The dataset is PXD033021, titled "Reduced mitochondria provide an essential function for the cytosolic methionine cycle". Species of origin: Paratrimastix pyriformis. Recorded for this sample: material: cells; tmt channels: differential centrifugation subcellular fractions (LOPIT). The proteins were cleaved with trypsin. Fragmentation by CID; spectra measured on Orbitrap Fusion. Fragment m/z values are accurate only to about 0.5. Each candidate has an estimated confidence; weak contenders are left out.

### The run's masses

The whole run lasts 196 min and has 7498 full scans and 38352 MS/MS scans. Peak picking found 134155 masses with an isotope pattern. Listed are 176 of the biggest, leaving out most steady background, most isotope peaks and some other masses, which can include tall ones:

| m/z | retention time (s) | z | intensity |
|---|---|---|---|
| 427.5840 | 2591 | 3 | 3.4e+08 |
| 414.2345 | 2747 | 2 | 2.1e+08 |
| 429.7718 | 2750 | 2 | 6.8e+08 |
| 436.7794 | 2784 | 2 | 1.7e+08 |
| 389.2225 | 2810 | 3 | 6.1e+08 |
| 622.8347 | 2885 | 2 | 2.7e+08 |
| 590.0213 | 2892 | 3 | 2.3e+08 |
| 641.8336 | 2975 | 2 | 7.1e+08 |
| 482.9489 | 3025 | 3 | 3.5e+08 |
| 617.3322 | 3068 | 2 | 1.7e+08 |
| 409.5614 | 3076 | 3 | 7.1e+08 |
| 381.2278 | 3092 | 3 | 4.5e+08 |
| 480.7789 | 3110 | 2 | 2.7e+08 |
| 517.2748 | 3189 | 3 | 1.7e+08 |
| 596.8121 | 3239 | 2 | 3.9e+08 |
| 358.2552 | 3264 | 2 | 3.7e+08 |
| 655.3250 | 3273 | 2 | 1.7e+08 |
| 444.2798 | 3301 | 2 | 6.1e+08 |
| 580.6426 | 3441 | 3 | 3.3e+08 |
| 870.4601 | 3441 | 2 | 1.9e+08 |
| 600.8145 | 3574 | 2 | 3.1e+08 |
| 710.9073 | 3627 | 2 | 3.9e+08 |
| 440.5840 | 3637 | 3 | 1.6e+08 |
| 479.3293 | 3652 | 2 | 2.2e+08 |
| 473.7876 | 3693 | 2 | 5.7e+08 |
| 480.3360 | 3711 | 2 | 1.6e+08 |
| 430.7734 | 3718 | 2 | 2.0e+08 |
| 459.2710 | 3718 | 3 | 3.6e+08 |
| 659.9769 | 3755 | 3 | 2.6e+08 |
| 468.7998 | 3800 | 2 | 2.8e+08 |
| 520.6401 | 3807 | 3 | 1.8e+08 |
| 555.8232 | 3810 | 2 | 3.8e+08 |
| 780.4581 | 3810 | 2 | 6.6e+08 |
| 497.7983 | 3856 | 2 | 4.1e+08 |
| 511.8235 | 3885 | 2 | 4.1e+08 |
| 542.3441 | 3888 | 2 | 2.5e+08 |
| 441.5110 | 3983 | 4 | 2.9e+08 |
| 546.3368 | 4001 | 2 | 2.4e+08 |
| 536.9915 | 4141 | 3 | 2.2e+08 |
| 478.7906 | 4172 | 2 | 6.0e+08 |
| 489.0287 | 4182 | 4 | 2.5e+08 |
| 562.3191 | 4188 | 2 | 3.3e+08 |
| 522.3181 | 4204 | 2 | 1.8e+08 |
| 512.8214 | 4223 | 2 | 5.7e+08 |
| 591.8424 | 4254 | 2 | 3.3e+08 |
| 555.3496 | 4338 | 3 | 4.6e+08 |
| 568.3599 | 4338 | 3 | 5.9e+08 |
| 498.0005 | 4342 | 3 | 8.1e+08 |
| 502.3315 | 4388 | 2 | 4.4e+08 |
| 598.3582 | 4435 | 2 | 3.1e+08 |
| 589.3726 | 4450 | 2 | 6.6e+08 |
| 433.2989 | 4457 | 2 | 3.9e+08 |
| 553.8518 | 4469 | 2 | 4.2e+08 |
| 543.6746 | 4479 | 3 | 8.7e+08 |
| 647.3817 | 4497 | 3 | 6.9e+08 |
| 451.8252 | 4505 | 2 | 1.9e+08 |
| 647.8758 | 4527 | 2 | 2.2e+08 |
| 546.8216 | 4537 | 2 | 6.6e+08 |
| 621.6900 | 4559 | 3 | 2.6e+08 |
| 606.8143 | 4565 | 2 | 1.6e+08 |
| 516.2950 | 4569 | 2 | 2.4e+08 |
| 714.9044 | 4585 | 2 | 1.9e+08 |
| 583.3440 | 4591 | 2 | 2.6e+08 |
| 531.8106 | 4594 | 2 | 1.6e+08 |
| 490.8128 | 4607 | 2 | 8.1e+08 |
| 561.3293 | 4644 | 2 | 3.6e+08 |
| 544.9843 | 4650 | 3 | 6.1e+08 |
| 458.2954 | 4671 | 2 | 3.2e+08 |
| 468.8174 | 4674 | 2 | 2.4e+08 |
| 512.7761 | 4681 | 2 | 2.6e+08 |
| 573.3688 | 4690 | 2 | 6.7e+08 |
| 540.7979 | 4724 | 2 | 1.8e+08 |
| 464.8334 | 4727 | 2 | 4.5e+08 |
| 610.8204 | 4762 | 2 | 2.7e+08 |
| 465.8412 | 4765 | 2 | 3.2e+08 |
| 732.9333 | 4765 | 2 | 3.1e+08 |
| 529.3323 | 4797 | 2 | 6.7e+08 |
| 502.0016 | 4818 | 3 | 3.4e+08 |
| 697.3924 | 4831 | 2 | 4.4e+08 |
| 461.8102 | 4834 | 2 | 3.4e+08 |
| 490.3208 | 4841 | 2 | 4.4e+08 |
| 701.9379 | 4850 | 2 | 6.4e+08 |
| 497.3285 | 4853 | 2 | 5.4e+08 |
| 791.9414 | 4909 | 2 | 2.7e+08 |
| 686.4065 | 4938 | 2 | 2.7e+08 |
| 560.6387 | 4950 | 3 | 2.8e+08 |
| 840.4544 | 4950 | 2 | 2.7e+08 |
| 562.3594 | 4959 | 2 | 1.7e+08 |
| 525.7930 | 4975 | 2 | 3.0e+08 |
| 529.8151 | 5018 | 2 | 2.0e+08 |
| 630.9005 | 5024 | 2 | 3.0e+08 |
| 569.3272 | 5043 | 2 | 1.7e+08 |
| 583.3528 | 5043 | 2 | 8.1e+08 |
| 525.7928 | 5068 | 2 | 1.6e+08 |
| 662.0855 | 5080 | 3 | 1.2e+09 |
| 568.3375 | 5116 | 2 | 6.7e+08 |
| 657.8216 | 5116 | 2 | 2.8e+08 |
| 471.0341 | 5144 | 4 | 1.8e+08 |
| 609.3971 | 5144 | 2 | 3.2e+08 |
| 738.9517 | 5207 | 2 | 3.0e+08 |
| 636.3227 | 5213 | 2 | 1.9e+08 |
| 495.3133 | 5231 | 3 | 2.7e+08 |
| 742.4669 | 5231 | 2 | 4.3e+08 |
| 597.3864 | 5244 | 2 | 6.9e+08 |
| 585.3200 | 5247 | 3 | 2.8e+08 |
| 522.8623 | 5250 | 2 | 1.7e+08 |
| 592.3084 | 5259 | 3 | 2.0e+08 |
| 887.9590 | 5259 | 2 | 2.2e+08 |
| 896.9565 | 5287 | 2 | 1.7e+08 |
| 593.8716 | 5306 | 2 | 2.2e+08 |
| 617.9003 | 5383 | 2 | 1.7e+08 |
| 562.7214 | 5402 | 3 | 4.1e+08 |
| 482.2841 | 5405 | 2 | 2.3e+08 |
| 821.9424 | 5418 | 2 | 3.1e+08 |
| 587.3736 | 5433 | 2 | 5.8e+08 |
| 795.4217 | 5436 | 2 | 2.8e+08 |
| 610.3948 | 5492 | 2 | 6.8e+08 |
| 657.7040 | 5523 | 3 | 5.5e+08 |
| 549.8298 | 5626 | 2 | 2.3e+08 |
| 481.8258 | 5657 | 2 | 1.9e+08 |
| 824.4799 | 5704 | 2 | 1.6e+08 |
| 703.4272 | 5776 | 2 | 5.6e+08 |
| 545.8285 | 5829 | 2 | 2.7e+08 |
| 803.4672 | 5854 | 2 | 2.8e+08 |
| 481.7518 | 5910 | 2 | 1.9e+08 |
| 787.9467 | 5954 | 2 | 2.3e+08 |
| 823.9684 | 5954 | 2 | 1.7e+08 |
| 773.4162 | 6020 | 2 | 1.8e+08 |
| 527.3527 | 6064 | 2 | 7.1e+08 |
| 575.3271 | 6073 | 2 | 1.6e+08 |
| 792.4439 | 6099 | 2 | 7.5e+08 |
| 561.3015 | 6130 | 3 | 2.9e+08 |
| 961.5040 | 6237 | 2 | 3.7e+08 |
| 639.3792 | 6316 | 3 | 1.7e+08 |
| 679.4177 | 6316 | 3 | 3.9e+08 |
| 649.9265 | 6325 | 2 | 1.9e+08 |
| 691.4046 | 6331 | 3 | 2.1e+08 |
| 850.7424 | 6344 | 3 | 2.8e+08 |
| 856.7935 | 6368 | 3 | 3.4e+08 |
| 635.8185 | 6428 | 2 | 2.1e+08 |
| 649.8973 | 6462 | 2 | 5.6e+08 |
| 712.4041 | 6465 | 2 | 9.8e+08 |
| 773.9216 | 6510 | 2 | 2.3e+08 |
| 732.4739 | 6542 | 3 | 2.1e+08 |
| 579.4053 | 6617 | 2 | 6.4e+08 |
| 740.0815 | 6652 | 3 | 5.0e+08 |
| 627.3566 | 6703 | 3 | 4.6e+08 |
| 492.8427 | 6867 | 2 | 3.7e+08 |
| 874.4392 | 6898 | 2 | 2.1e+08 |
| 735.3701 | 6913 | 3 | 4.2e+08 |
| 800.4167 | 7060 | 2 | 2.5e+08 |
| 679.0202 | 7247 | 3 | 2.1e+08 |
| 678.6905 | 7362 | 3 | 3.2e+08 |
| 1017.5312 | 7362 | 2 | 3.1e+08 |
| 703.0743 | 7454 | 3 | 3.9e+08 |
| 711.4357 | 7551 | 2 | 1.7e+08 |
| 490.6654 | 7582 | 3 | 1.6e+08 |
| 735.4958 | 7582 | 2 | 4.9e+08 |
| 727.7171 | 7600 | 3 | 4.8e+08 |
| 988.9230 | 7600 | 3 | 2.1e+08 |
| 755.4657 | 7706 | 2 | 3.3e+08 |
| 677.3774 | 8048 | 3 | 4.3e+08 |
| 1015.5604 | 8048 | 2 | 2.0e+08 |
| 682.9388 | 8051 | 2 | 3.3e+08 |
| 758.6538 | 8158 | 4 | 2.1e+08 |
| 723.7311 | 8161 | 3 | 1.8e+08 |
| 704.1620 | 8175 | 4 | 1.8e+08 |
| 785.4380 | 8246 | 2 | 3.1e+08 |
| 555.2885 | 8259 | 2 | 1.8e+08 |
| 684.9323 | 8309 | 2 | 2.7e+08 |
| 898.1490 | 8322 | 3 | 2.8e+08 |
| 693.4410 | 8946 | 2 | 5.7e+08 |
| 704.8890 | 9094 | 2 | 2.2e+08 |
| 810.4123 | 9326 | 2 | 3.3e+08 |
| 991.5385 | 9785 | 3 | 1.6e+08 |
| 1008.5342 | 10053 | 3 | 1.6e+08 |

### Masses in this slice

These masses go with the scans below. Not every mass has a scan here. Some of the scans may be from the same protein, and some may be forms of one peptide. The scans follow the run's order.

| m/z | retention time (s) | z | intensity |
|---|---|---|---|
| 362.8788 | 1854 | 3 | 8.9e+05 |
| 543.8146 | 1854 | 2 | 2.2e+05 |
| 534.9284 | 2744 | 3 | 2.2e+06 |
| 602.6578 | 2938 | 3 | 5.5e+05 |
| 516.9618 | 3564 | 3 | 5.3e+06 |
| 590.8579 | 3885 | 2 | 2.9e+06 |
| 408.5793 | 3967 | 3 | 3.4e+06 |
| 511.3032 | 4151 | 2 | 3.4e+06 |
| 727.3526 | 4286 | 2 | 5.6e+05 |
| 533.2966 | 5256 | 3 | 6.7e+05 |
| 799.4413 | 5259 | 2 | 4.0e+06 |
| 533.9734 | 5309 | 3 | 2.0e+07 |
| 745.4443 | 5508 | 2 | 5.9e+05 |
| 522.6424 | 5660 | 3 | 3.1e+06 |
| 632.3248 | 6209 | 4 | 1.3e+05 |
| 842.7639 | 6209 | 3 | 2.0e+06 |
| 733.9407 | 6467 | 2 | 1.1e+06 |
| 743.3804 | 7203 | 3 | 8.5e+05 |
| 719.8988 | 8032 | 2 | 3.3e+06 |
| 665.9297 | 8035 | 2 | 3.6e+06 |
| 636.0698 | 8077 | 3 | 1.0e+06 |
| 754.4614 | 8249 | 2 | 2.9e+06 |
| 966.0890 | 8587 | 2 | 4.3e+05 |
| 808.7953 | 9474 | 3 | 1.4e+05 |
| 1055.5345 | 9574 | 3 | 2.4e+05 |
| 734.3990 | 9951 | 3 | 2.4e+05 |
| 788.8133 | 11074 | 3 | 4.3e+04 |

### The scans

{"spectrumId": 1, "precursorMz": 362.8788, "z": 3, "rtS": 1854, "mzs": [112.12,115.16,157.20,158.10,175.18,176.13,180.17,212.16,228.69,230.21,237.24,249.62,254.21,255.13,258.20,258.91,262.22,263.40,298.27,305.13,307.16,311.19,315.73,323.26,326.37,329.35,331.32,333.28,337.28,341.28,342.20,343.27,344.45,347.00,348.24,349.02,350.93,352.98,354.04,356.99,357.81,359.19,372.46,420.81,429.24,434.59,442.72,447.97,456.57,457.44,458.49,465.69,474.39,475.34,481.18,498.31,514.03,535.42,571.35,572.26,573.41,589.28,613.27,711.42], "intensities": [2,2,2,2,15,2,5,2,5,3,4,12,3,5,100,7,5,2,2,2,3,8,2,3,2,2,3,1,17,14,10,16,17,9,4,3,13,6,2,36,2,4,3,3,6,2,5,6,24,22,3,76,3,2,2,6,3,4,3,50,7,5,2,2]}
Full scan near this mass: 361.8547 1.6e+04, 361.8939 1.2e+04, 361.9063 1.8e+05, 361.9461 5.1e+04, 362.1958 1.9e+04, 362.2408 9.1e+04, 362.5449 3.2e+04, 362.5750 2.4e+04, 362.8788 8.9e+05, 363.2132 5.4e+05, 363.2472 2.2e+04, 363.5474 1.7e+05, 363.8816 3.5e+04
Ion assignments: 175.18: y1 | 262.22: y2 | 359.19: y3 | 258.20: y4^2 | 372.46: y6^2 | 344.45: b1 | 572.26: b3 | 157.20: y1-H2O | 341.28: y3-H2O | 356.99: precursor-H2O^3 | 573.41: b3 M+1
Candidate: (+229.16)-NLDRPSR
Conf.: 95%
Competing matches: -
From: EGF-like domain-containing protein (PAPYR_3801, A0ABQ8ULK1)

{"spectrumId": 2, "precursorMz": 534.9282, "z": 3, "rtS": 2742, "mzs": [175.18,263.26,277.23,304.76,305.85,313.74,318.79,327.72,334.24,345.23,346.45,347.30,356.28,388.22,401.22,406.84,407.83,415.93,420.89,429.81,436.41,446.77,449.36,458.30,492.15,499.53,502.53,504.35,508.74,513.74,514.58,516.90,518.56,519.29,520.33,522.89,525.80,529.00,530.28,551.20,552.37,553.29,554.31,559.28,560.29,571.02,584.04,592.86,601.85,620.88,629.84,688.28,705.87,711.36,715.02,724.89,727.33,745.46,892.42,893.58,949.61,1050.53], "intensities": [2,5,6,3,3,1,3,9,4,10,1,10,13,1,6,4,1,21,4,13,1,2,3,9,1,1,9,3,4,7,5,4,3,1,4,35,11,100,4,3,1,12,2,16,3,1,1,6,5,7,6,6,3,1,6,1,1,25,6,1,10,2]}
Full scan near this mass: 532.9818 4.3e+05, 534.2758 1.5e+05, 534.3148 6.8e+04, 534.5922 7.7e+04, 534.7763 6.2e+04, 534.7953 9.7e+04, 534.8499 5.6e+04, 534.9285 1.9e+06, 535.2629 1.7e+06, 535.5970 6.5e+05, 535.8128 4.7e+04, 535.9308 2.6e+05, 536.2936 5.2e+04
Ion assignments: 401.22: y3 | 559.28: y5 | 688.28: y6 | 745.46: y7 | 892.42: y8 | 446.77: y8^2 | 949.61: y9 | 1050.53: y10 | 525.80: y10^2 | 629.84: y12^2 | 345.23: b1 | 553.29: b3 | 277.23: b3^2 | 327.72: b4^2 | 711.36: b5 | 356.28: b5^2 | 429.81: b6^2 | 458.30: b7^2 | 522.89: b8^2 | 551.20: b9^2 | 601.85: b10^2 | 715.02: b12^2 | 620.88: y12-H2O^2 | 347.30: b5-H2O^2 | 449.36: b7-H2O^2 | 513.74: b8-H2O^2 | 592.86: b10-H2O^2 | 705.87: b12-H2O^2 | 529.00: precursor-H2O^3 | 554.31: b3 M+1 | 560.29: y5 M+1 | 893.58: y8 M+1
Candidate: (+229.16)-DAHTGFGEGTPER
Conf.: 99%
Competing matches: -
From: Desumoylating isopeptidase 1 (PAPYR_4637, A0ABQ8UJD4)

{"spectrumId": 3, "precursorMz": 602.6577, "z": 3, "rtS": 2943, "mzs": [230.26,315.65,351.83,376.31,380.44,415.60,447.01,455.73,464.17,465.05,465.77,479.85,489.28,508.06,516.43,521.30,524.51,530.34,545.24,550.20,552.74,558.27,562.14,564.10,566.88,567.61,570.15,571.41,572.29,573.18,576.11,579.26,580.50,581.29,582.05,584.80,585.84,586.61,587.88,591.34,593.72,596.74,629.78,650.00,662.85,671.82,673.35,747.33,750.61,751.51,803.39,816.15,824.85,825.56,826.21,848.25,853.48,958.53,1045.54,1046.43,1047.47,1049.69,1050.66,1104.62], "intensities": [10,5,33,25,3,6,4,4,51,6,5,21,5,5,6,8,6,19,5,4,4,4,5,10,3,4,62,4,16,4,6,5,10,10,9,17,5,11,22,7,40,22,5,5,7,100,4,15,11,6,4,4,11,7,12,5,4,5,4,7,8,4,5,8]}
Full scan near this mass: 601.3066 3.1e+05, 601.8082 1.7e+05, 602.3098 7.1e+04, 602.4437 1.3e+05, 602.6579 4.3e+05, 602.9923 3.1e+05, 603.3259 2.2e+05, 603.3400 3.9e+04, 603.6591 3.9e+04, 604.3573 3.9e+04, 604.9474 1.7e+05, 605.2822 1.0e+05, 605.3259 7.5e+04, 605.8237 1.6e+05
Ion assignments: 464.17: y4 | 579.26: y5 | 747.33: y7 | 1047.47: y10 | 1104.62: y11 | 552.74: y11^2 | 351.83: b2^2 | 958.53: b5 | 530.34: b6^2 | 671.82: b9^2 | 479.85: b5^2 or y9-H2O^2 | 596.74: precursor-H2O^3 | 465.05: y4 M+1
Candidate: (+229.16)-K(+229.16)DGAQTPADTGMR
Conf.: 99%
Competing matches: -
From: Uncharacterized protein (PAPYR_10234, A0ABQ8UC36)

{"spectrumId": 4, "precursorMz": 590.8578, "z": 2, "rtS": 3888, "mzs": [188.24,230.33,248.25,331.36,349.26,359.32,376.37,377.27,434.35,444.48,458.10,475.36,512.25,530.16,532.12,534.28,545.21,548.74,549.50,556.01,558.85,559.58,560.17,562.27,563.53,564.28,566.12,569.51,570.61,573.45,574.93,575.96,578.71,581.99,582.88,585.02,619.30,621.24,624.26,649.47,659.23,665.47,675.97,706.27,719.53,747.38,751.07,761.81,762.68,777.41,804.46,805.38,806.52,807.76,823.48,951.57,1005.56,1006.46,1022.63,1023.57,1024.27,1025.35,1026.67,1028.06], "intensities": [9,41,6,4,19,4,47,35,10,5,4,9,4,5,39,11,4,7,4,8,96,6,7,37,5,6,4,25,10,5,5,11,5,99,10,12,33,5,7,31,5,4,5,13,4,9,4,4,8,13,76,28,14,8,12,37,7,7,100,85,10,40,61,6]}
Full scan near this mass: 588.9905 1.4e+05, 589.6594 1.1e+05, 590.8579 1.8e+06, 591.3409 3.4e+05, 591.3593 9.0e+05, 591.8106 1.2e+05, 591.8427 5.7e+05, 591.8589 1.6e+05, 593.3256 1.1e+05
Ion assignments: 376.37: y1 | 475.36: y2 | 532.12: y3 | 619.30: y4 | 747.38: y5 | 804.46: y6 | 434.35: b2 | 562.27: b3 | 649.47: b4 | 706.27: b5 | 359.32: y1-NH3 | 545.21: b3-NH3 | 349.26: a1 | 534.28: a3 | 777.41: a6 | 581.99: precursor-H2O^2
Candidate: (+229.16)-FGQSGVK(+229.16)
Conf.: 99%
Competing matches: -
From: EGF-like domain-containing protein (PAPYR_3801, A0ABQ8ULK1)

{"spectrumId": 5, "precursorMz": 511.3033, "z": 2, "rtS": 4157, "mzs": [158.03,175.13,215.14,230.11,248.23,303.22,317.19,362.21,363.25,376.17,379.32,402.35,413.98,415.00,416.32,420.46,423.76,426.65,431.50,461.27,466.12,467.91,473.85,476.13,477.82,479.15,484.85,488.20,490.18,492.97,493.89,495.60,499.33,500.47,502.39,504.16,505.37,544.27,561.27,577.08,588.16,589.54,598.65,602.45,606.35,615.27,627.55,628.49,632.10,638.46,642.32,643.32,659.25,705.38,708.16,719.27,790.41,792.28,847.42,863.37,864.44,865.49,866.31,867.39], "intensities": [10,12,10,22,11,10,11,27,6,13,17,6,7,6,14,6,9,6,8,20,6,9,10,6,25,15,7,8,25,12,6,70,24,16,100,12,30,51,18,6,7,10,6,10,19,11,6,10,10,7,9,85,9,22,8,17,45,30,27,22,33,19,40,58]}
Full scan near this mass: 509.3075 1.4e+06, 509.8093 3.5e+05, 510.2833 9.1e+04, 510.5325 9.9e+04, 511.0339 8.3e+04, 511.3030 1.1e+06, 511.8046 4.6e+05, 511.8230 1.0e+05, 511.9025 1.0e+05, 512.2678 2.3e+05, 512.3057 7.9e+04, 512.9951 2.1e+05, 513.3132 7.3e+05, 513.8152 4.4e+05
Ion assignments: 175.13: y1 | 606.35: y5 | 705.38: y6 | 317.19: b1 | 416.32: b2 | 544.27: b3 | 643.32: b4 | 790.41: b5 | 847.42: b6 | 158.03: y1-NH3 | 502.39: precursor-H2O^2
Candidate: (+229.16)-SVQVFGR
Conf.: 99%
Competing matches: -
From: 40S ribosomal protein S16-1 (PAPYR_5594, A0ABQ8UHB8)

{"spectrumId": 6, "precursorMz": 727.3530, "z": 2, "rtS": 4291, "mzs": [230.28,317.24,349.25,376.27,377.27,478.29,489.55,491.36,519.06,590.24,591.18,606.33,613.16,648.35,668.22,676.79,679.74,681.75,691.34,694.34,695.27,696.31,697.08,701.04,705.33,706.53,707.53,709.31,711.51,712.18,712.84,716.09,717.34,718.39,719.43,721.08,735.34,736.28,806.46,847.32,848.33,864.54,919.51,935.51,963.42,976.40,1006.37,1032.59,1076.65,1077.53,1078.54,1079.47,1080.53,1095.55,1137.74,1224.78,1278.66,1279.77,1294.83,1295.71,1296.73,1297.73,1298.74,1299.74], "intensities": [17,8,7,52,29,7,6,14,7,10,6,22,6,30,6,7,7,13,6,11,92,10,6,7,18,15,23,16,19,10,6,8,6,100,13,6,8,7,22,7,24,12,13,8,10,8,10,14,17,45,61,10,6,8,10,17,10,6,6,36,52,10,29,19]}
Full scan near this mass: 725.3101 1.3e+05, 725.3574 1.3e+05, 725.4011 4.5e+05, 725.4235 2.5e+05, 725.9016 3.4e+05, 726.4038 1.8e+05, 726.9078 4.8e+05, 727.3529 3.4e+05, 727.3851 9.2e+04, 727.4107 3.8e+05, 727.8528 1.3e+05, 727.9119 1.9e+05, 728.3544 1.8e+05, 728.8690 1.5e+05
Ion assignments: 606.33: y5 | 735.34: y6 | 806.46: y7 | 935.51: y8 | 1006.37: y9 | 317.24: b1 | 648.35: b4 | 848.33: b6 | 919.51: b7 | 1032.59: b8 | 491.36: a3 | 691.34: a5 | 718.39: precursor-H2O^2
Candidate: (+229.16)-SMAEAEALC(+57.02)SR
Conf.: 99%
Competing matches: -
From: ATP-binding cassette sub-family A member 1 (PAPYR_655, A0ABQ8UU58)

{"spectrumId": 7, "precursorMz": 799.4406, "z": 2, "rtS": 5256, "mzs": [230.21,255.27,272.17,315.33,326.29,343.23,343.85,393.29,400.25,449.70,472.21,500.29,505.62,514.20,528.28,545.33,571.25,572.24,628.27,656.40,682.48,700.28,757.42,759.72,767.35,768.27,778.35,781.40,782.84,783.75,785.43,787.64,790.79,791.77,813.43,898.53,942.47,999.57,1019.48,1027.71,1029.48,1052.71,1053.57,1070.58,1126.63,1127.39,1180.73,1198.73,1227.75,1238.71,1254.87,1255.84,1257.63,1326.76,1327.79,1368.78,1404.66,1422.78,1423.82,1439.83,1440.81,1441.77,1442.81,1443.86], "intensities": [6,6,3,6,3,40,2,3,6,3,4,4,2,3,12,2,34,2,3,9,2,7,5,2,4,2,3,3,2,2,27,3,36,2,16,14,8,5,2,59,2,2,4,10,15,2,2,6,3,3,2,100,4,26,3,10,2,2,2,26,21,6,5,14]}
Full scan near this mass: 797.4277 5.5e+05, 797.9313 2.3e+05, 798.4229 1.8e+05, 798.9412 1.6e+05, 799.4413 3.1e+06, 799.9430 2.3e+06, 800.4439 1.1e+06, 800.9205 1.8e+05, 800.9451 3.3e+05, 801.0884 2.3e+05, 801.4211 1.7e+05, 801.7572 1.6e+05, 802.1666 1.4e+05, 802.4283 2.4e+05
Ion assignments: 272.17: y2 | 472.21: y4 | 571.25: y5 | 700.28: y6 | 813.43: y7 | 942.47: y8 | 1070.58: y9 | 1198.73: y10 | 400.25: b2 | 528.28: b3 | 656.40: b4 | 785.43: b5 | 898.53: b6 | 1027.71: b7 | 1126.63: b8 | 1326.76: b10 | 1423.82: b11 | 682.48: y6-H2O | 1053.57: y9-NH3 | 1180.73: y10-H2O | 767.35: b5-H2O | 315.33: a1 | 500.29: a3 | 757.42: a5 | 999.57: a7 | 1227.75: a9 | 343.23: y3 or b1 | 1255.84: y11 or b9 | 790.79: precursor-H2O^2 | 572.24: y5 M+1 | 1327.79: b10 M+1
Candidate: (+229.16)-LGQQELEVEAPR
Conf.: 99%
Competing matches: -
From: EGF-like domain-containing protein (PAPYR_3801, A0ABQ8ULK1)

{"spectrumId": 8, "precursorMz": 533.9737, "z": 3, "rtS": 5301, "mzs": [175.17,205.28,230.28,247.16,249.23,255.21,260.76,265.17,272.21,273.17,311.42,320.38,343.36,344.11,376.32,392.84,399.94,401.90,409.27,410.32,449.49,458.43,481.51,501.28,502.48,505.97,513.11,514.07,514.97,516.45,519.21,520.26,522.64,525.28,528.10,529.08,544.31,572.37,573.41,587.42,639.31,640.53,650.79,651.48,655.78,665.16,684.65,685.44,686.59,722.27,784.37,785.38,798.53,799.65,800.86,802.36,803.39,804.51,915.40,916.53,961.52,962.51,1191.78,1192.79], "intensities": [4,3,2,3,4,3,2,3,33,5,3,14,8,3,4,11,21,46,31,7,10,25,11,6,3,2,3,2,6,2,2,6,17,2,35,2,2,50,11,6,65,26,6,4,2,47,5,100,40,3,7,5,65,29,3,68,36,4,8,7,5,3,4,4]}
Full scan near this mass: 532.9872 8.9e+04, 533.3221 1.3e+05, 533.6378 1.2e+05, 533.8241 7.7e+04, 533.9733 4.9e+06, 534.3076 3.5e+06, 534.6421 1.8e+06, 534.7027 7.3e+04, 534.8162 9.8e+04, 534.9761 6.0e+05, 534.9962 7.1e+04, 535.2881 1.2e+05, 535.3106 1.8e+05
Ion assignments: 175.17: y1 | 272.21: y2 | 409.27: y3 | 205.28: y3^2 | 639.31: y5 | 320.38: y5^2 | 802.36: y6 | 401.90: y6^2 | 915.40: y7 | 458.43: y7^2 | 514.97: y8^2 | 501.28: b3 | 572.37: b4 | 685.44: b5 | 343.36: b5^2 | 798.53: b6 | 399.94: b6^2 | 961.52: b7 | 481.51: b7^2 | 1191.78: b9 | 665.16: b10^2 | 255.21: y2-NH3 | 520.26: y4-H2O | 784.37: y6-H2O | 392.84: y6-H2O^2 | 449.49: y7-H2O^2 | 587.42: b9-H2O^2 | 528.10: precursor-H2O^3 | 410.32: y3 M+1 | 502.48: b3 M+1 | 573.41: b4 M+1 | 686.59: b5 M+1 | 799.65: b6 M+1 | 803.39: y6 M+1 | 962.51: b7 M+1
Candidate: (+229.16)-TLGALLYTEHPR
Conf.: 99%
Competing matches: -
From: V-type proton ATPase subunit H (PAPYR_4911, A0ABQ8UIR4)

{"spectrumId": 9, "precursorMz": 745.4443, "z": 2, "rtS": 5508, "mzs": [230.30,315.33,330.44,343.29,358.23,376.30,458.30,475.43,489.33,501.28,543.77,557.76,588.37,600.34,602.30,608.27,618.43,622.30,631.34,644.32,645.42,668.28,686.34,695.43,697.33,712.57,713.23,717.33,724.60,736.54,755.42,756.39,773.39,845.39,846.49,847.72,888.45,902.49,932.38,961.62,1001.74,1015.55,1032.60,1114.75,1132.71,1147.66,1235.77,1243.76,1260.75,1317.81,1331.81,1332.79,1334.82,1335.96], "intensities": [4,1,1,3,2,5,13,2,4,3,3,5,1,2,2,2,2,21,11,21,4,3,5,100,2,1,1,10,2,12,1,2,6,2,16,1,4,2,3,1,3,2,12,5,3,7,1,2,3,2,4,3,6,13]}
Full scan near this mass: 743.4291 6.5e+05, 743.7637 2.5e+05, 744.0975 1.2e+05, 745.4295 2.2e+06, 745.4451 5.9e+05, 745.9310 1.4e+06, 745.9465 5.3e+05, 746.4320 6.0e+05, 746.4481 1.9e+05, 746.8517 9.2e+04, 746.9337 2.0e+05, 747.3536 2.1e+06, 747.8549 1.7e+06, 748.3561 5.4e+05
Ion assignments: 376.30: y1 | 475.43: y2 | 588.37: y3 | 773.39: y5 | 888.45: y6 | 1001.74: y7 | 501.28: y7^2 | 1132.71: y8 | 489.33: b2 | 717.33: b4 | 845.39: b5 | 902.49: b6 | 1015.55: b7 | 458.30: y2-NH3 | 756.39: y5-NH3 | 736.54: precursor-H2O^2
Candidate: (+229.16)-QMIDQGLVK(+229.16)
Conf.: 99%
Competing matches: -
From: V-type proton ATPase subunit H (PAPYR_4911, A0ABQ8UIR4)

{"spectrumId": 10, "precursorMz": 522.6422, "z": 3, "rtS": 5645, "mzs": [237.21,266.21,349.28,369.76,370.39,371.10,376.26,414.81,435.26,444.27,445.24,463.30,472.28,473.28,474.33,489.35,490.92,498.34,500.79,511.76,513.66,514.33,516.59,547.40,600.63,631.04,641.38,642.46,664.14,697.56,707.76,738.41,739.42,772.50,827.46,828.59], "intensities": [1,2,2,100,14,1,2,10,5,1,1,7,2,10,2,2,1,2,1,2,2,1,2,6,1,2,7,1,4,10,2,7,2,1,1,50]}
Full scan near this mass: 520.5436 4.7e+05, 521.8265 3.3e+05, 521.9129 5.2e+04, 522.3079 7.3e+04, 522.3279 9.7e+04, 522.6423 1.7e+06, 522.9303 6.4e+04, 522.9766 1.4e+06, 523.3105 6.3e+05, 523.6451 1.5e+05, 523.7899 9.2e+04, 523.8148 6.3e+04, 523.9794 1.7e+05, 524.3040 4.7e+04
Ion assignments: 473.28: y2 | 641.38: y4 | 738.41: y5 | 369.76: y5^2 | 435.26: y6^2 | 697.56: b4 | 828.59: b5 | 414.81: b5^2 | 463.30: b6^2 | 511.76: b7^2 | 547.40: b8^2 | 516.59: precursor-H2O^3 | 474.33: y2 M+1 | 642.46: y4 M+1 | 739.42: y5 M+1
Candidate: (+229.16)-EIPQMPPAPK(+229.16)
Conf.: 99%
Competing matches: -
From: V-type proton ATPase subunit H (PAPYR_4911, A0ABQ8UIR4)

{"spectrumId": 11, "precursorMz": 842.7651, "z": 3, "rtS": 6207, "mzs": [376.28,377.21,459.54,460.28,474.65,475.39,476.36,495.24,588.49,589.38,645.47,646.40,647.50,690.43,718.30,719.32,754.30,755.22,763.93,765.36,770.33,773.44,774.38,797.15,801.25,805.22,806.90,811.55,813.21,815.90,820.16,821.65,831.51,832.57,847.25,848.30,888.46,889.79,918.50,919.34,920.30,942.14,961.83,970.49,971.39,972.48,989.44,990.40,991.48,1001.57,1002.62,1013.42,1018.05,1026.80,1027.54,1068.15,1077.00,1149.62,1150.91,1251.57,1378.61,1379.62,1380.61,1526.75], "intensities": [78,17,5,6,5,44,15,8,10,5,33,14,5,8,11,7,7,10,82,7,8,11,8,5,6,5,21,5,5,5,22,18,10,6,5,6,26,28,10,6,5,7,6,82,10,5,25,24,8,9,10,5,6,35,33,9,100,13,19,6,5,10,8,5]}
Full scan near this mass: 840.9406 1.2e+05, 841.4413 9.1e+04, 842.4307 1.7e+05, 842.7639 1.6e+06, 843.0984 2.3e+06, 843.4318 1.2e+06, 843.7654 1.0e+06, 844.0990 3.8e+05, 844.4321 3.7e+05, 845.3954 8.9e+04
Compared with scan 9, the neutral mass is about 1036.40 Da heavier. Shared peaks include scan 9's y1, y2, y3, y5, y6 and y7.
Ion assignments: 376.28: y1 | 475.39: y2 | 588.49: y3 | 645.47: y4 | 773.44: y5 | 888.46: y6 | 1001.57: y7 | 805.22: y12^2 | 718.30: b5 | 847.25: b6 | 918.50: b7 | 989.44: b8 | 1149.62: b9 | 1378.61: b11 | 820.16: b13^2 | 831.51: y13-H2O^2 | 754.30: b12-H2O^2 | 1026.80: y17^2 or b17^2 | 377.21: y1 M+1 | 476.36: y2 M+1 | 589.38: y3 M+1 | 646.40: y4 M+1 | 919.34: b7 M+1
Candidate: (+229.16)-NMSGVEAAC(+57.02)TQM(+15.99)IDQGLVK(+229.16)
Conf.: 99%
Competing matches: -
From: V-type proton ATPase subunit H (PAPYR_4911, A0ABQ8UIR4)

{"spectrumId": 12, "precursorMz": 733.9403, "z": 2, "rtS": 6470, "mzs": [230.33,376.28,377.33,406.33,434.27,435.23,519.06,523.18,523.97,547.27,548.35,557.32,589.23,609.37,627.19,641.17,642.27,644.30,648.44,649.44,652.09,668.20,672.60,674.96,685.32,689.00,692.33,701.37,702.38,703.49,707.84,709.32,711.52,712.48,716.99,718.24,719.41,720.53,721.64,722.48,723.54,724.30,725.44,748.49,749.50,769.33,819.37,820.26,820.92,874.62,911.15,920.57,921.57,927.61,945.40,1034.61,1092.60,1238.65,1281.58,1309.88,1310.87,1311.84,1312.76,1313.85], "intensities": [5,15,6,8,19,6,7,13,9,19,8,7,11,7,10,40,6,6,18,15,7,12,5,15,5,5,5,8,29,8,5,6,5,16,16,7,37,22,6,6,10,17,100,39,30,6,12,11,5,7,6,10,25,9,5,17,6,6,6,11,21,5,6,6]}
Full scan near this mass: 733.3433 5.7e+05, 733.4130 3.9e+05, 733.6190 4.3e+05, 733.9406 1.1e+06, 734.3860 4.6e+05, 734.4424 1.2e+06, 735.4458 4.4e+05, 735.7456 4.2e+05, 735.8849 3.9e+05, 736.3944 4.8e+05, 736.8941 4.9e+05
Ion assignments: no ion series assigned
Candidate: none found

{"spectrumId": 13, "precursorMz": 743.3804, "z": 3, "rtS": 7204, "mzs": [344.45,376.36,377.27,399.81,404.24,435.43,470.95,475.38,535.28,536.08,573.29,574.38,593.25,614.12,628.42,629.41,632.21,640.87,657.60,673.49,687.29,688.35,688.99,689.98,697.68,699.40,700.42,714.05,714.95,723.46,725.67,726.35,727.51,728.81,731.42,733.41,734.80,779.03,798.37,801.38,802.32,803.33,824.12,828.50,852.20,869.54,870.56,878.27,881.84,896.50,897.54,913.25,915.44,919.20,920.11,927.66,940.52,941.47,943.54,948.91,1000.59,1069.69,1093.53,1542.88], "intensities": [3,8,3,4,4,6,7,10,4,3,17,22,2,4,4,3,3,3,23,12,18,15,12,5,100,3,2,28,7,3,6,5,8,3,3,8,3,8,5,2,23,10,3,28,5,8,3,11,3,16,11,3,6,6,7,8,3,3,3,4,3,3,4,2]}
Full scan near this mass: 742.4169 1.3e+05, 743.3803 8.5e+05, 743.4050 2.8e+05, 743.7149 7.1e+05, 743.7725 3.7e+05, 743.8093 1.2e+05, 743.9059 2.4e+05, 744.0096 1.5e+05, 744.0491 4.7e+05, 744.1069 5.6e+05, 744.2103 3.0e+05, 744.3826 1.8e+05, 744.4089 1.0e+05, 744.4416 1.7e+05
Ion assignments: 404.24: y4 | 687.29: y7 | 802.32: y8 | 915.44: y9 | 628.42: b4 | 727.51: b5 | 798.37: b6 | 869.54: b7 | 940.52: b8 | 1069.69: b9 | 657.60: b11^2 | 714.05: b12^2 | 573.29: y6-NH3 | 803.33: y8 M+1 | 870.56: b7 M+1
Candidate: (+229.16)-AEVVVAAAEDEIDPGEASAR
Conf.: 99%
Competing matches: -
From: Myb-like domain-containing protein (PAPYR_10177, A0ABQ8U6M1)

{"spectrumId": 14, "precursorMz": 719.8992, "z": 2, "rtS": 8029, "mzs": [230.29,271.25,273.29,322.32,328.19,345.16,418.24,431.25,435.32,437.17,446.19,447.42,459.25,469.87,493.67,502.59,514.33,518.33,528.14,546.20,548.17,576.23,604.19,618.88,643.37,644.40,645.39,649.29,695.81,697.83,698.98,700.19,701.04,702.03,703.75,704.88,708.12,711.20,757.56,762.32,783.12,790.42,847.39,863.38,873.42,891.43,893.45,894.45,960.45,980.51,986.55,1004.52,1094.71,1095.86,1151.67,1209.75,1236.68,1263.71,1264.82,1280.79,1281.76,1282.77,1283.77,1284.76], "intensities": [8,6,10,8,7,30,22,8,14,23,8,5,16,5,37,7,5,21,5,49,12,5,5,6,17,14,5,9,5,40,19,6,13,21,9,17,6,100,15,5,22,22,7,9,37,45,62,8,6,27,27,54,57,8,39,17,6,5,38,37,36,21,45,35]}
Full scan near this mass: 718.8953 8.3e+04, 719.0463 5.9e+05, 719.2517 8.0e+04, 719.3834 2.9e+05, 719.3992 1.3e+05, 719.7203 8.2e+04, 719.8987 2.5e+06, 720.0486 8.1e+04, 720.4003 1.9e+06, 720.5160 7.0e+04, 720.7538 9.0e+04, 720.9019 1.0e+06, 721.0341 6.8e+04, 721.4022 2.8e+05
Ion assignments: 435.32: y3 | 649.29: y5 | 893.45: y7 | 980.51: y8 | 1094.71: y9 | 345.16: b1 | 459.25: b2 | 546.20: b3 | 643.37: b4 | 790.42: b5 | 891.43: b6 | 1004.52: b7 | 1151.67: b8 | 1264.82: b9 | 271.25: y2-NH3 | 418.24: y3-NH3 | 528.14: b3-H2O | 873.42: b6-H2O | 986.55: b7-H2O | 431.25: a2 | 518.33: a3 | 762.32: a5 | 863.38: a6 | 1236.68: a9 | 548.17: y4 or y9^2 | 711.20: precursor-H2O^2 | 894.45: y7 M+1 | 1095.86: y9 M+1
Candidate: (+229.16)-DNSPFTIFLR
Conf.: 99%
Competing matches: -
From: V-type proton ATPase subunit H (PAPYR_4911, A0ABQ8UIR4)

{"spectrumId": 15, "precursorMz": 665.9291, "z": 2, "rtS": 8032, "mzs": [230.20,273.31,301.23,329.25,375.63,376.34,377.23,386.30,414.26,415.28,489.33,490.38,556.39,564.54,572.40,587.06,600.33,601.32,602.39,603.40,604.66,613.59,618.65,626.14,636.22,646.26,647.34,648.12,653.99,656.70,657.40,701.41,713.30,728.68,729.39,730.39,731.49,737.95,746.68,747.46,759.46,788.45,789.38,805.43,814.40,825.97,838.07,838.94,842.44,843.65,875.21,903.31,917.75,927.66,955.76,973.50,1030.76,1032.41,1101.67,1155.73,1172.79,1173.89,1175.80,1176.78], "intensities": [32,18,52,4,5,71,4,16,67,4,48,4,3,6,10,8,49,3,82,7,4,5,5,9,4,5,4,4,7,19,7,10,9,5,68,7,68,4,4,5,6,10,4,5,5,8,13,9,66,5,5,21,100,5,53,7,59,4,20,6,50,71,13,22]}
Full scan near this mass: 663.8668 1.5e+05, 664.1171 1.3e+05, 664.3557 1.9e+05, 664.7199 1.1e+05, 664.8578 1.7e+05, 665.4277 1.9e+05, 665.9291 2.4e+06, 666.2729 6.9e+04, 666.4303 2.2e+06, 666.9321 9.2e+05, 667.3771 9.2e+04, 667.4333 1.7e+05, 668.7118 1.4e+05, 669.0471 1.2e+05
Ion assignments: 376.34: y1 | 489.33: y2 | 602.39: y3 | 731.49: y4 | 917.75: y5 | 1030.76: y6 | 301.23: b1 | 414.26: b2 | 600.33: b3 | 729.39: b4 | 842.44: b5 | 273.31: a1 | 386.30: a2 | 572.40: a3 | 701.41: a4 | 927.66: a6 | 656.70: precursor-H2O^2 | 377.23: y1 M+1 | 415.28: b2 M+1 | 490.38: y2 M+1 | 601.32: b3 M+1 | 603.40: y3 M+1 | 730.39: b4 M+1
Candidate: (+229.16)-ALWELIK(+229.16)
Conf.: 99%
Competing matches: -
From: ATP-binding cassette sub-family A member 1 (PAPYR_655, A0ABQ8UU58)

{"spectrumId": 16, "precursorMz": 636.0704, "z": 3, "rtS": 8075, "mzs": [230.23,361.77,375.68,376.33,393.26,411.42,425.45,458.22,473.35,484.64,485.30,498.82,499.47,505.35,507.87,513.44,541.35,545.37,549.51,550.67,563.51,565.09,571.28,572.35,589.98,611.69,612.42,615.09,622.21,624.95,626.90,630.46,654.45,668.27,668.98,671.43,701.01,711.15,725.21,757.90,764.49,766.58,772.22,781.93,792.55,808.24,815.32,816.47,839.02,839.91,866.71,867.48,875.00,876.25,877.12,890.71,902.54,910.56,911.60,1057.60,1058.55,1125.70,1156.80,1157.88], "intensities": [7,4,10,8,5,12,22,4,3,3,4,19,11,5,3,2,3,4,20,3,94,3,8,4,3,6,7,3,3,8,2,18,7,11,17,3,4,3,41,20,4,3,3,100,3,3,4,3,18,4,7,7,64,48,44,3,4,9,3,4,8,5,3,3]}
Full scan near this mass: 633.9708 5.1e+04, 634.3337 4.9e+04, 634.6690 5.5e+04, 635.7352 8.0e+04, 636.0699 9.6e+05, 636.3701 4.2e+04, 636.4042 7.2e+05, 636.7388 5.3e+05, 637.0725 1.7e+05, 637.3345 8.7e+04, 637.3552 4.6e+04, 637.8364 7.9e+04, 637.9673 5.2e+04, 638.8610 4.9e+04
Ion assignments: 458.22: y4 | 571.28: y5 | 910.56: y8 | 1057.60: y9 | 1156.80: y10 | 757.90: y11^2 | 393.26: b1 | 375.68: b2^2 | 425.45: b3^2 | 498.82: b4^2 | 1125.70: b5 | 563.51: b5^2 | 668.27: b7^2 | 725.21: b8^2 | 781.93: b9^2 | 866.71: b11^2 | 630.46: precursor-H2O^3 | 572.35: y5 M+1 | 911.60: y8 M+1 | 1157.88: y10 M+1
Candidate: (+229.16)-YK(+229.16)VFEPILLLGR
Conf.: 99%
Competing matches: -
From: 40S ribosomal protein S16-1 (PAPYR_5594, A0ABQ8UHB8)

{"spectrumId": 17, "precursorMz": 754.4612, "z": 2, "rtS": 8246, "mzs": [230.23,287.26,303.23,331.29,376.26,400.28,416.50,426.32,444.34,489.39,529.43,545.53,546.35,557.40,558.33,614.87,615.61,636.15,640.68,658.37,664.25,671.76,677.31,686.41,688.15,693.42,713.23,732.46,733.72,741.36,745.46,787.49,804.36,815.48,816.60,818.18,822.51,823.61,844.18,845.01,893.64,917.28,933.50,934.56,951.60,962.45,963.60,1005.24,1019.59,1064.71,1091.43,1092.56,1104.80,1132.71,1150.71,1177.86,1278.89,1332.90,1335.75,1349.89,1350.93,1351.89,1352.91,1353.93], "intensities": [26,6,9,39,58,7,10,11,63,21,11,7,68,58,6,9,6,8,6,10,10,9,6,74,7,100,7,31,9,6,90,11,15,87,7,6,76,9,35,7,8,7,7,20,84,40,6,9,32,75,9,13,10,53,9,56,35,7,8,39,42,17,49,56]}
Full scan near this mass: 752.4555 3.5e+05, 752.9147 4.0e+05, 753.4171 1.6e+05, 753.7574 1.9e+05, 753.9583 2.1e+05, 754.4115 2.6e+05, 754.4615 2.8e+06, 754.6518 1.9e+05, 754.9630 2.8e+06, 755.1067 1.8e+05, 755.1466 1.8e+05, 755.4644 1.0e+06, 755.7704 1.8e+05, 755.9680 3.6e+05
Ion assignments: 376.26: y1 | 489.39: y2 | 546.35: y3 | 693.42: y4 | 822.51: y5 | 951.60: y6 | 1064.71: y7 | 1177.86: y8 | 331.29: b1 | 444.34: b2 | 557.40: b3 | 686.41: b4 | 815.48: b5 | 962.45: b6 | 1019.59: b7 | 1132.71: b8 | 933.50: y6-H2O | 426.32: b2-H2O | 303.23: a1 | 529.43: a3 | 787.49: a5 | 934.56: y6-NH3 or a6 | 745.46: precursor-H2O^2 | 558.33: b3 M+1 | 816.60: b5 M+1 | 823.61: y5 M+1 | 963.60: b6 M+1
Candidate: (+229.16)-TLLEEFGLK(+229.16)
Conf.: 99%
Competing matches: -
From: V-type proton ATPase subunit H (PAPYR_4911, A0ABQ8UIR4)

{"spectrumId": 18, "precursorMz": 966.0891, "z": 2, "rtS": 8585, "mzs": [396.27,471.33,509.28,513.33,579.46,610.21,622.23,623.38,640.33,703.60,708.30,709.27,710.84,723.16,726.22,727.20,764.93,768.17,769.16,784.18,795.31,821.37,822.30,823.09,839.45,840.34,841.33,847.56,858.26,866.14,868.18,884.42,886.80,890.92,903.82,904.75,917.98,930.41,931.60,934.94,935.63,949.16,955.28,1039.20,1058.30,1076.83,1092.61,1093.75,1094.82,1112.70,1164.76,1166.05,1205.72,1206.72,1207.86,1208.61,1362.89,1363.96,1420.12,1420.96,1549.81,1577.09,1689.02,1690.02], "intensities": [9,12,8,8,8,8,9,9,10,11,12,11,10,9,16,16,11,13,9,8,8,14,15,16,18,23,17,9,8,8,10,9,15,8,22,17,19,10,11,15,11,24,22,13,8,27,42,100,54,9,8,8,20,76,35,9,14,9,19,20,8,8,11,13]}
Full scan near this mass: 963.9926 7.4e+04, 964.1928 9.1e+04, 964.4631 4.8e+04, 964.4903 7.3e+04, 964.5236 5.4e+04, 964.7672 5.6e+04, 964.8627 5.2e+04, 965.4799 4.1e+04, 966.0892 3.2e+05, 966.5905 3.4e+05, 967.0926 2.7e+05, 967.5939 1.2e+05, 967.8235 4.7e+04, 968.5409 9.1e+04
Ion assignments: no ion series assigned
Candidate: no confident match

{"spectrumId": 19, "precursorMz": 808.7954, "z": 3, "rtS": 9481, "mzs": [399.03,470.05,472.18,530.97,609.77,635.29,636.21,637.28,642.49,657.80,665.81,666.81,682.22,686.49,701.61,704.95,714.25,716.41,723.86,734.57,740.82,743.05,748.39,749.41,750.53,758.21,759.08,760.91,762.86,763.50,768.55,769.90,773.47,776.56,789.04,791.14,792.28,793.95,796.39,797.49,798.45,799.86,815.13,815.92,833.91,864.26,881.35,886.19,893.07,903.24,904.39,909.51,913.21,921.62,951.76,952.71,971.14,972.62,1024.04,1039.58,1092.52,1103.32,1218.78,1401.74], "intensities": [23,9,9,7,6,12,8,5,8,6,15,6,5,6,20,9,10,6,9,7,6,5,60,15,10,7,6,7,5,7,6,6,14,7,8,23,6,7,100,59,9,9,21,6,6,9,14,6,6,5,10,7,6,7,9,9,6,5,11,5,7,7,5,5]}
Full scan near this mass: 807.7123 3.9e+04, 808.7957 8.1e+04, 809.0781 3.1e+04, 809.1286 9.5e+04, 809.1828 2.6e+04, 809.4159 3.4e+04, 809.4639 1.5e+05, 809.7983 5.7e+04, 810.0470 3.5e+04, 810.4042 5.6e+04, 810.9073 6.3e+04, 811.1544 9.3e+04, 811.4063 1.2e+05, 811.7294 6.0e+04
Ion assignments: 796.39: y7 | 909.51: y8 | 472.18: b2 | 635.29: b3 | 748.39: b4 | 665.81: b10^2 | 1401.74: b11 | 701.61: b11^2 | 815.13: b13^2 | 749.41: b4 M+1 | 797.49: y7 M+1
Candidate: (+229.16)-LEYIPGTVDLANLPPSLLNR
Conf.: 90%
Competing matches: -
From: Uncharacterized protein (PAPYR_10234, A0ABQ8UC36)

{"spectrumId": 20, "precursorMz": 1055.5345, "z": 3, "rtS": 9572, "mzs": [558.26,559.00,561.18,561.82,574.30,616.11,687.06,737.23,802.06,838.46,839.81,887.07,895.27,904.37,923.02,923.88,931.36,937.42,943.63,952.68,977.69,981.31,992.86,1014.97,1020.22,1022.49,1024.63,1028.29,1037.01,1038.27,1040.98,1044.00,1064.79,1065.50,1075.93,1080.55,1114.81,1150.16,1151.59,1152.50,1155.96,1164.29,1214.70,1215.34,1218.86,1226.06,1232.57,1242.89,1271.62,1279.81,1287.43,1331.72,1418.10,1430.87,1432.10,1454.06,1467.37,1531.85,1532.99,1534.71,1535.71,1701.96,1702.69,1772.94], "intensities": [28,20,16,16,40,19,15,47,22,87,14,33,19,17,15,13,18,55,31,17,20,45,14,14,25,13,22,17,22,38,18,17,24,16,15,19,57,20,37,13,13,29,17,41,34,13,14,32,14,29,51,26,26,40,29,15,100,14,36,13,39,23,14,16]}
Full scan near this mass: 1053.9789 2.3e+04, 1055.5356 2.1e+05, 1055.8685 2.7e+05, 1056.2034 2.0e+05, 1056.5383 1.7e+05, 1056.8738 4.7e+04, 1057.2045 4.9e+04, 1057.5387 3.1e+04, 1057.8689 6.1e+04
Ion assignments: 574.30: y5 | 737.23: y6 | 838.46: y7 | 937.42: y8 | 1151.59: y10 | 1279.81: y11 | 839.81: y15^2 | 1242.89: y24^2 | 904.37: y26^3 | 1218.86: b12 | 1331.72: b13 | 1430.87: b14 | 802.06: b16^2 | 1701.96: b17 | 1772.94: b18 | 887.07: b18^2 | 943.63: b19^2 | 1065.50: b21^2 | 1114.81: b22^2 | 1164.29: b23^2 | 1214.70: b24^2 | 1418.10: b27^2 | 1467.37: b28^2 | 1287.43: b25-H2O^2 | 1152.50: y10 M+1
Candidate: (+42.01)-SDPLLLNDHGGGLVGDVALQDVVTYDQVGR
Conf.: 99%
Competing matches: -
From: Transmembrane amino acid transporter (PAPYR_3020, A0ABQ8UTA3)

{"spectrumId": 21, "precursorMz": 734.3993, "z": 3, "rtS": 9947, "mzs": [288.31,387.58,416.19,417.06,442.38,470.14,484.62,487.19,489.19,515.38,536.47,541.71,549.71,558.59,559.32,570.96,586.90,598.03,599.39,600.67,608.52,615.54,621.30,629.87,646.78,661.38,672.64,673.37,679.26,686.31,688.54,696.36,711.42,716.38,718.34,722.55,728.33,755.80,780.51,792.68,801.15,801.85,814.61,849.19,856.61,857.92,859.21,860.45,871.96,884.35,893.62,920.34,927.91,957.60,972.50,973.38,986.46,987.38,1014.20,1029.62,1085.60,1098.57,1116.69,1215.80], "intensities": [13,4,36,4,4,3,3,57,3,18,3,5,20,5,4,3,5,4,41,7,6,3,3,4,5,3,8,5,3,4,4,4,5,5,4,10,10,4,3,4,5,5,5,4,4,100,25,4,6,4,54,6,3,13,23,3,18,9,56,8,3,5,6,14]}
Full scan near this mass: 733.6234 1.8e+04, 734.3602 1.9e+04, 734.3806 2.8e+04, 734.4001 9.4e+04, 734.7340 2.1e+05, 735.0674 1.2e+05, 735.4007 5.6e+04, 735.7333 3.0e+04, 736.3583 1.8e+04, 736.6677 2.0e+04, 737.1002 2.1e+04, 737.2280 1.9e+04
Ion assignments: 288.31: y2 | 416.19: y3 | 487.19: y4 | 986.46: y8 | 1085.60: y9 | 586.90: y10^2 | 615.54: y11^2 | 599.39: b3 | 859.21: b5 | 972.50: b6 | 1029.62: b7 | 515.38: b7^2 | 1116.69: b8 | 1215.80: b9 | 608.52: b9^2 | 857.92: b13^2 | 893.62: b14^2 | 957.60: b15^2 | 1014.20: b16^2 | 1098.57: b8-H2O | 549.71: b8-H2O^2 | 728.33: y6 or b4 | 417.06: y3 M+1 | 973.38: b6 M+1 | 987.38: y8 M+1
Candidate: (+229.16)-QIQEMIGSVEEQLAQLR
Conf.: 99%
Competing matches: -
From: Keratin, type I cytoskeletal 14 (KRT14, P02533, Homo sapiens) (or a close relative), a common contaminant

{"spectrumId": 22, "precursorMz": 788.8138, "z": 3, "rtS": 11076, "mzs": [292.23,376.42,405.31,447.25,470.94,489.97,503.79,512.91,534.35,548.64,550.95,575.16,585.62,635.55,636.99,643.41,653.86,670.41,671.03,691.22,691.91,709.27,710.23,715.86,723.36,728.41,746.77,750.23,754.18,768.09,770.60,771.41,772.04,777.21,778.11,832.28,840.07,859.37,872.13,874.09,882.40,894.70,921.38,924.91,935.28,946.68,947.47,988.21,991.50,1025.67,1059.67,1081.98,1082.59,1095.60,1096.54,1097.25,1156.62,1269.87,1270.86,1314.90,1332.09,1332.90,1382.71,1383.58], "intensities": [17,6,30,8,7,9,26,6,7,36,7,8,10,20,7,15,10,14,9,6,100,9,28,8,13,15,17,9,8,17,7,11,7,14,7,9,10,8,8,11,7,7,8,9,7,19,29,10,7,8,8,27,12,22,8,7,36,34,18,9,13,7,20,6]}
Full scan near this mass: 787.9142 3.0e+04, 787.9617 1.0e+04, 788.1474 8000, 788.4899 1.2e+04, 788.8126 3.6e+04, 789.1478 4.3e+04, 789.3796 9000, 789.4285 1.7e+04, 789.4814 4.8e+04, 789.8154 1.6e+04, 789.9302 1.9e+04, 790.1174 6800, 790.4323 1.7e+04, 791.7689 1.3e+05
Ion assignments: no ion series assigned
Candidate: no confident match

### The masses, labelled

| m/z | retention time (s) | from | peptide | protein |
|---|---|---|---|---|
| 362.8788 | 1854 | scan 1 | (+229.16)-NLDRPSR | EGF-like domain-containing protein (A0ABQ8ULK1) |
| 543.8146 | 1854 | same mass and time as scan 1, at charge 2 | (+229.16)-NLDRPSR | EGF-like domain-containing protein (A0ABQ8ULK1) |
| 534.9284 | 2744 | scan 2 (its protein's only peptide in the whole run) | (+229.16)-DAHTGFGEGTPER | Desumoylating isopeptidase 1 (A0ABQ8UJD4) (rests on one peptide) |
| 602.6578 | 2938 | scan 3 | (+229.16)-K(+229.16)DGAQTPADTGMR | Uncharacterized protein (A0ABQ8UC36) |
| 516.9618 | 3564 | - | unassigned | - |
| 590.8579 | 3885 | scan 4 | (+229.16)-FGQSGVK(+229.16) | EGF-like domain-containing protein (A0ABQ8ULK1) |
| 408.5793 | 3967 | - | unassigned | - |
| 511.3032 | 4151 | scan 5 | (+229.16)-SVQVFGR | 40S ribosomal protein S16-1 (A0ABQ8UHB8) |
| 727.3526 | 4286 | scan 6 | (+229.16)-SMAEAEALC(+57.02)SR | ATP-binding cassette sub-family A member 1 (A0ABQ8UU58) |
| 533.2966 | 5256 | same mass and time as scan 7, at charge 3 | (+229.16)-LGQQELEVEAPR | EGF-like domain-containing protein (A0ABQ8ULK1) |
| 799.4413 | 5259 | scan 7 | (+229.16)-LGQQELEVEAPR | EGF-like domain-containing protein (A0ABQ8ULK1) |
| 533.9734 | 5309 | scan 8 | (+229.16)-TLGALLYTEHPR | V-type proton ATPase subunit H (A0ABQ8UIR4) |
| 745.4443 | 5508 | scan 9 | (+229.16)-QMIDQGLVK(+229.16) | V-type proton ATPase subunit H (A0ABQ8UIR4) |
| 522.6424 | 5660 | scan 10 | (+229.16)-EIPQMPPAPK(+229.16) | V-type proton ATPase subunit H (A0ABQ8UIR4) |
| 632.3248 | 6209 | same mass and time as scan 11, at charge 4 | (+229.16)-NMSGVEAAC(+57.02)TQM(+15.99)IDQGLVK(+229.16) | V-type proton ATPase subunit H (A0ABQ8UIR4) |
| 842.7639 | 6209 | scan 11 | (+229.16)-NMSGVEAAC(+57.02)TQM(+15.99)IDQGLVK(+229.16) | V-type proton ATPase subunit H (A0ABQ8UIR4) |
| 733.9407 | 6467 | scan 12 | unassigned | - |
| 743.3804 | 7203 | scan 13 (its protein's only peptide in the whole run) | (+229.16)-AEVVVAAAEDEIDPGEASAR | Myb-like domain-containing protein (A0ABQ8U6M1) (rests on one peptide) |
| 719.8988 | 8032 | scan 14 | (+229.16)-DNSPFTIFLR | V-type proton ATPase subunit H (A0ABQ8UIR4) |
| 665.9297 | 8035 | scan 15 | (+229.16)-ALWELIK(+229.16) | ATP-binding cassette sub-family A member 1 (A0ABQ8UU58) |
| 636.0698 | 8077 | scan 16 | (+229.16)-YK(+229.16)VFEPILLLGR | 40S ribosomal protein S16-1 (A0ABQ8UHB8) |
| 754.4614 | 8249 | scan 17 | (+229.16)-TLLEEFGLK(+229.16) | V-type proton ATPase subunit H (A0ABQ8UIR4) |
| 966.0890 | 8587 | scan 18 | unassigned | - |
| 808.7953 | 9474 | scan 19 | (+229.16)-LEYIPGTVDLANLPPSLLNR | Uncharacterized protein (A0ABQ8UC36) |
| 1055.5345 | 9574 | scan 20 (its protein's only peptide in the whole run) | (+42.01)-SDPLLLNDHGGGLVGDVALQDVVTYDQVGR | Transmembrane amino acid transporter (A0ABQ8UTA3) (rests on one peptide) |
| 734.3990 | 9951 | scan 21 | (+229.16)-QIQEMIGSVEEQLAQLR | KRT14 of Homo sapiens (or a close relative), a contaminant |
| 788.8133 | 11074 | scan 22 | unassigned | - |

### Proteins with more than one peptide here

- Scans 1, 4 and 7: 3 peptides of EGF-like domain-containing protein (PAPYR_3801, A0ABQ8ULK1). These scans cover residues 21-32, 65-71 and 100-106 of its 472 residues.
- Scans 3 and 19: 2 peptides of Uncharacterized protein (PAPYR_10234, A0ABQ8UC36). These scans cover residues 309-328 and 515-527 of its 746 residues.
- Scans 5 and 16: 2 peptides of 40S ribosomal protein S16-1 (PAPYR_5594, A0ABQ8UHB8). These scans cover residues 7-13 and 47-58 of its 144 residues.
- Scans 6 and 15: 2 peptides of ATP-binding cassette sub-family A member 1 (PAPYR_655, A0ABQ8UU58). These scans cover residues 1637-1643 and 1657-1667 of its 1825 residues.
- Scans 8, 9, 10, 11, 14 and 17: 6 peptides of V-type proton ATPase subunit H (PAPYR_4911, A0ABQ8UIR4). These scans cover residues 115-124, 271-289, 366-377, 398-406 and 468-477 of its 478 residues.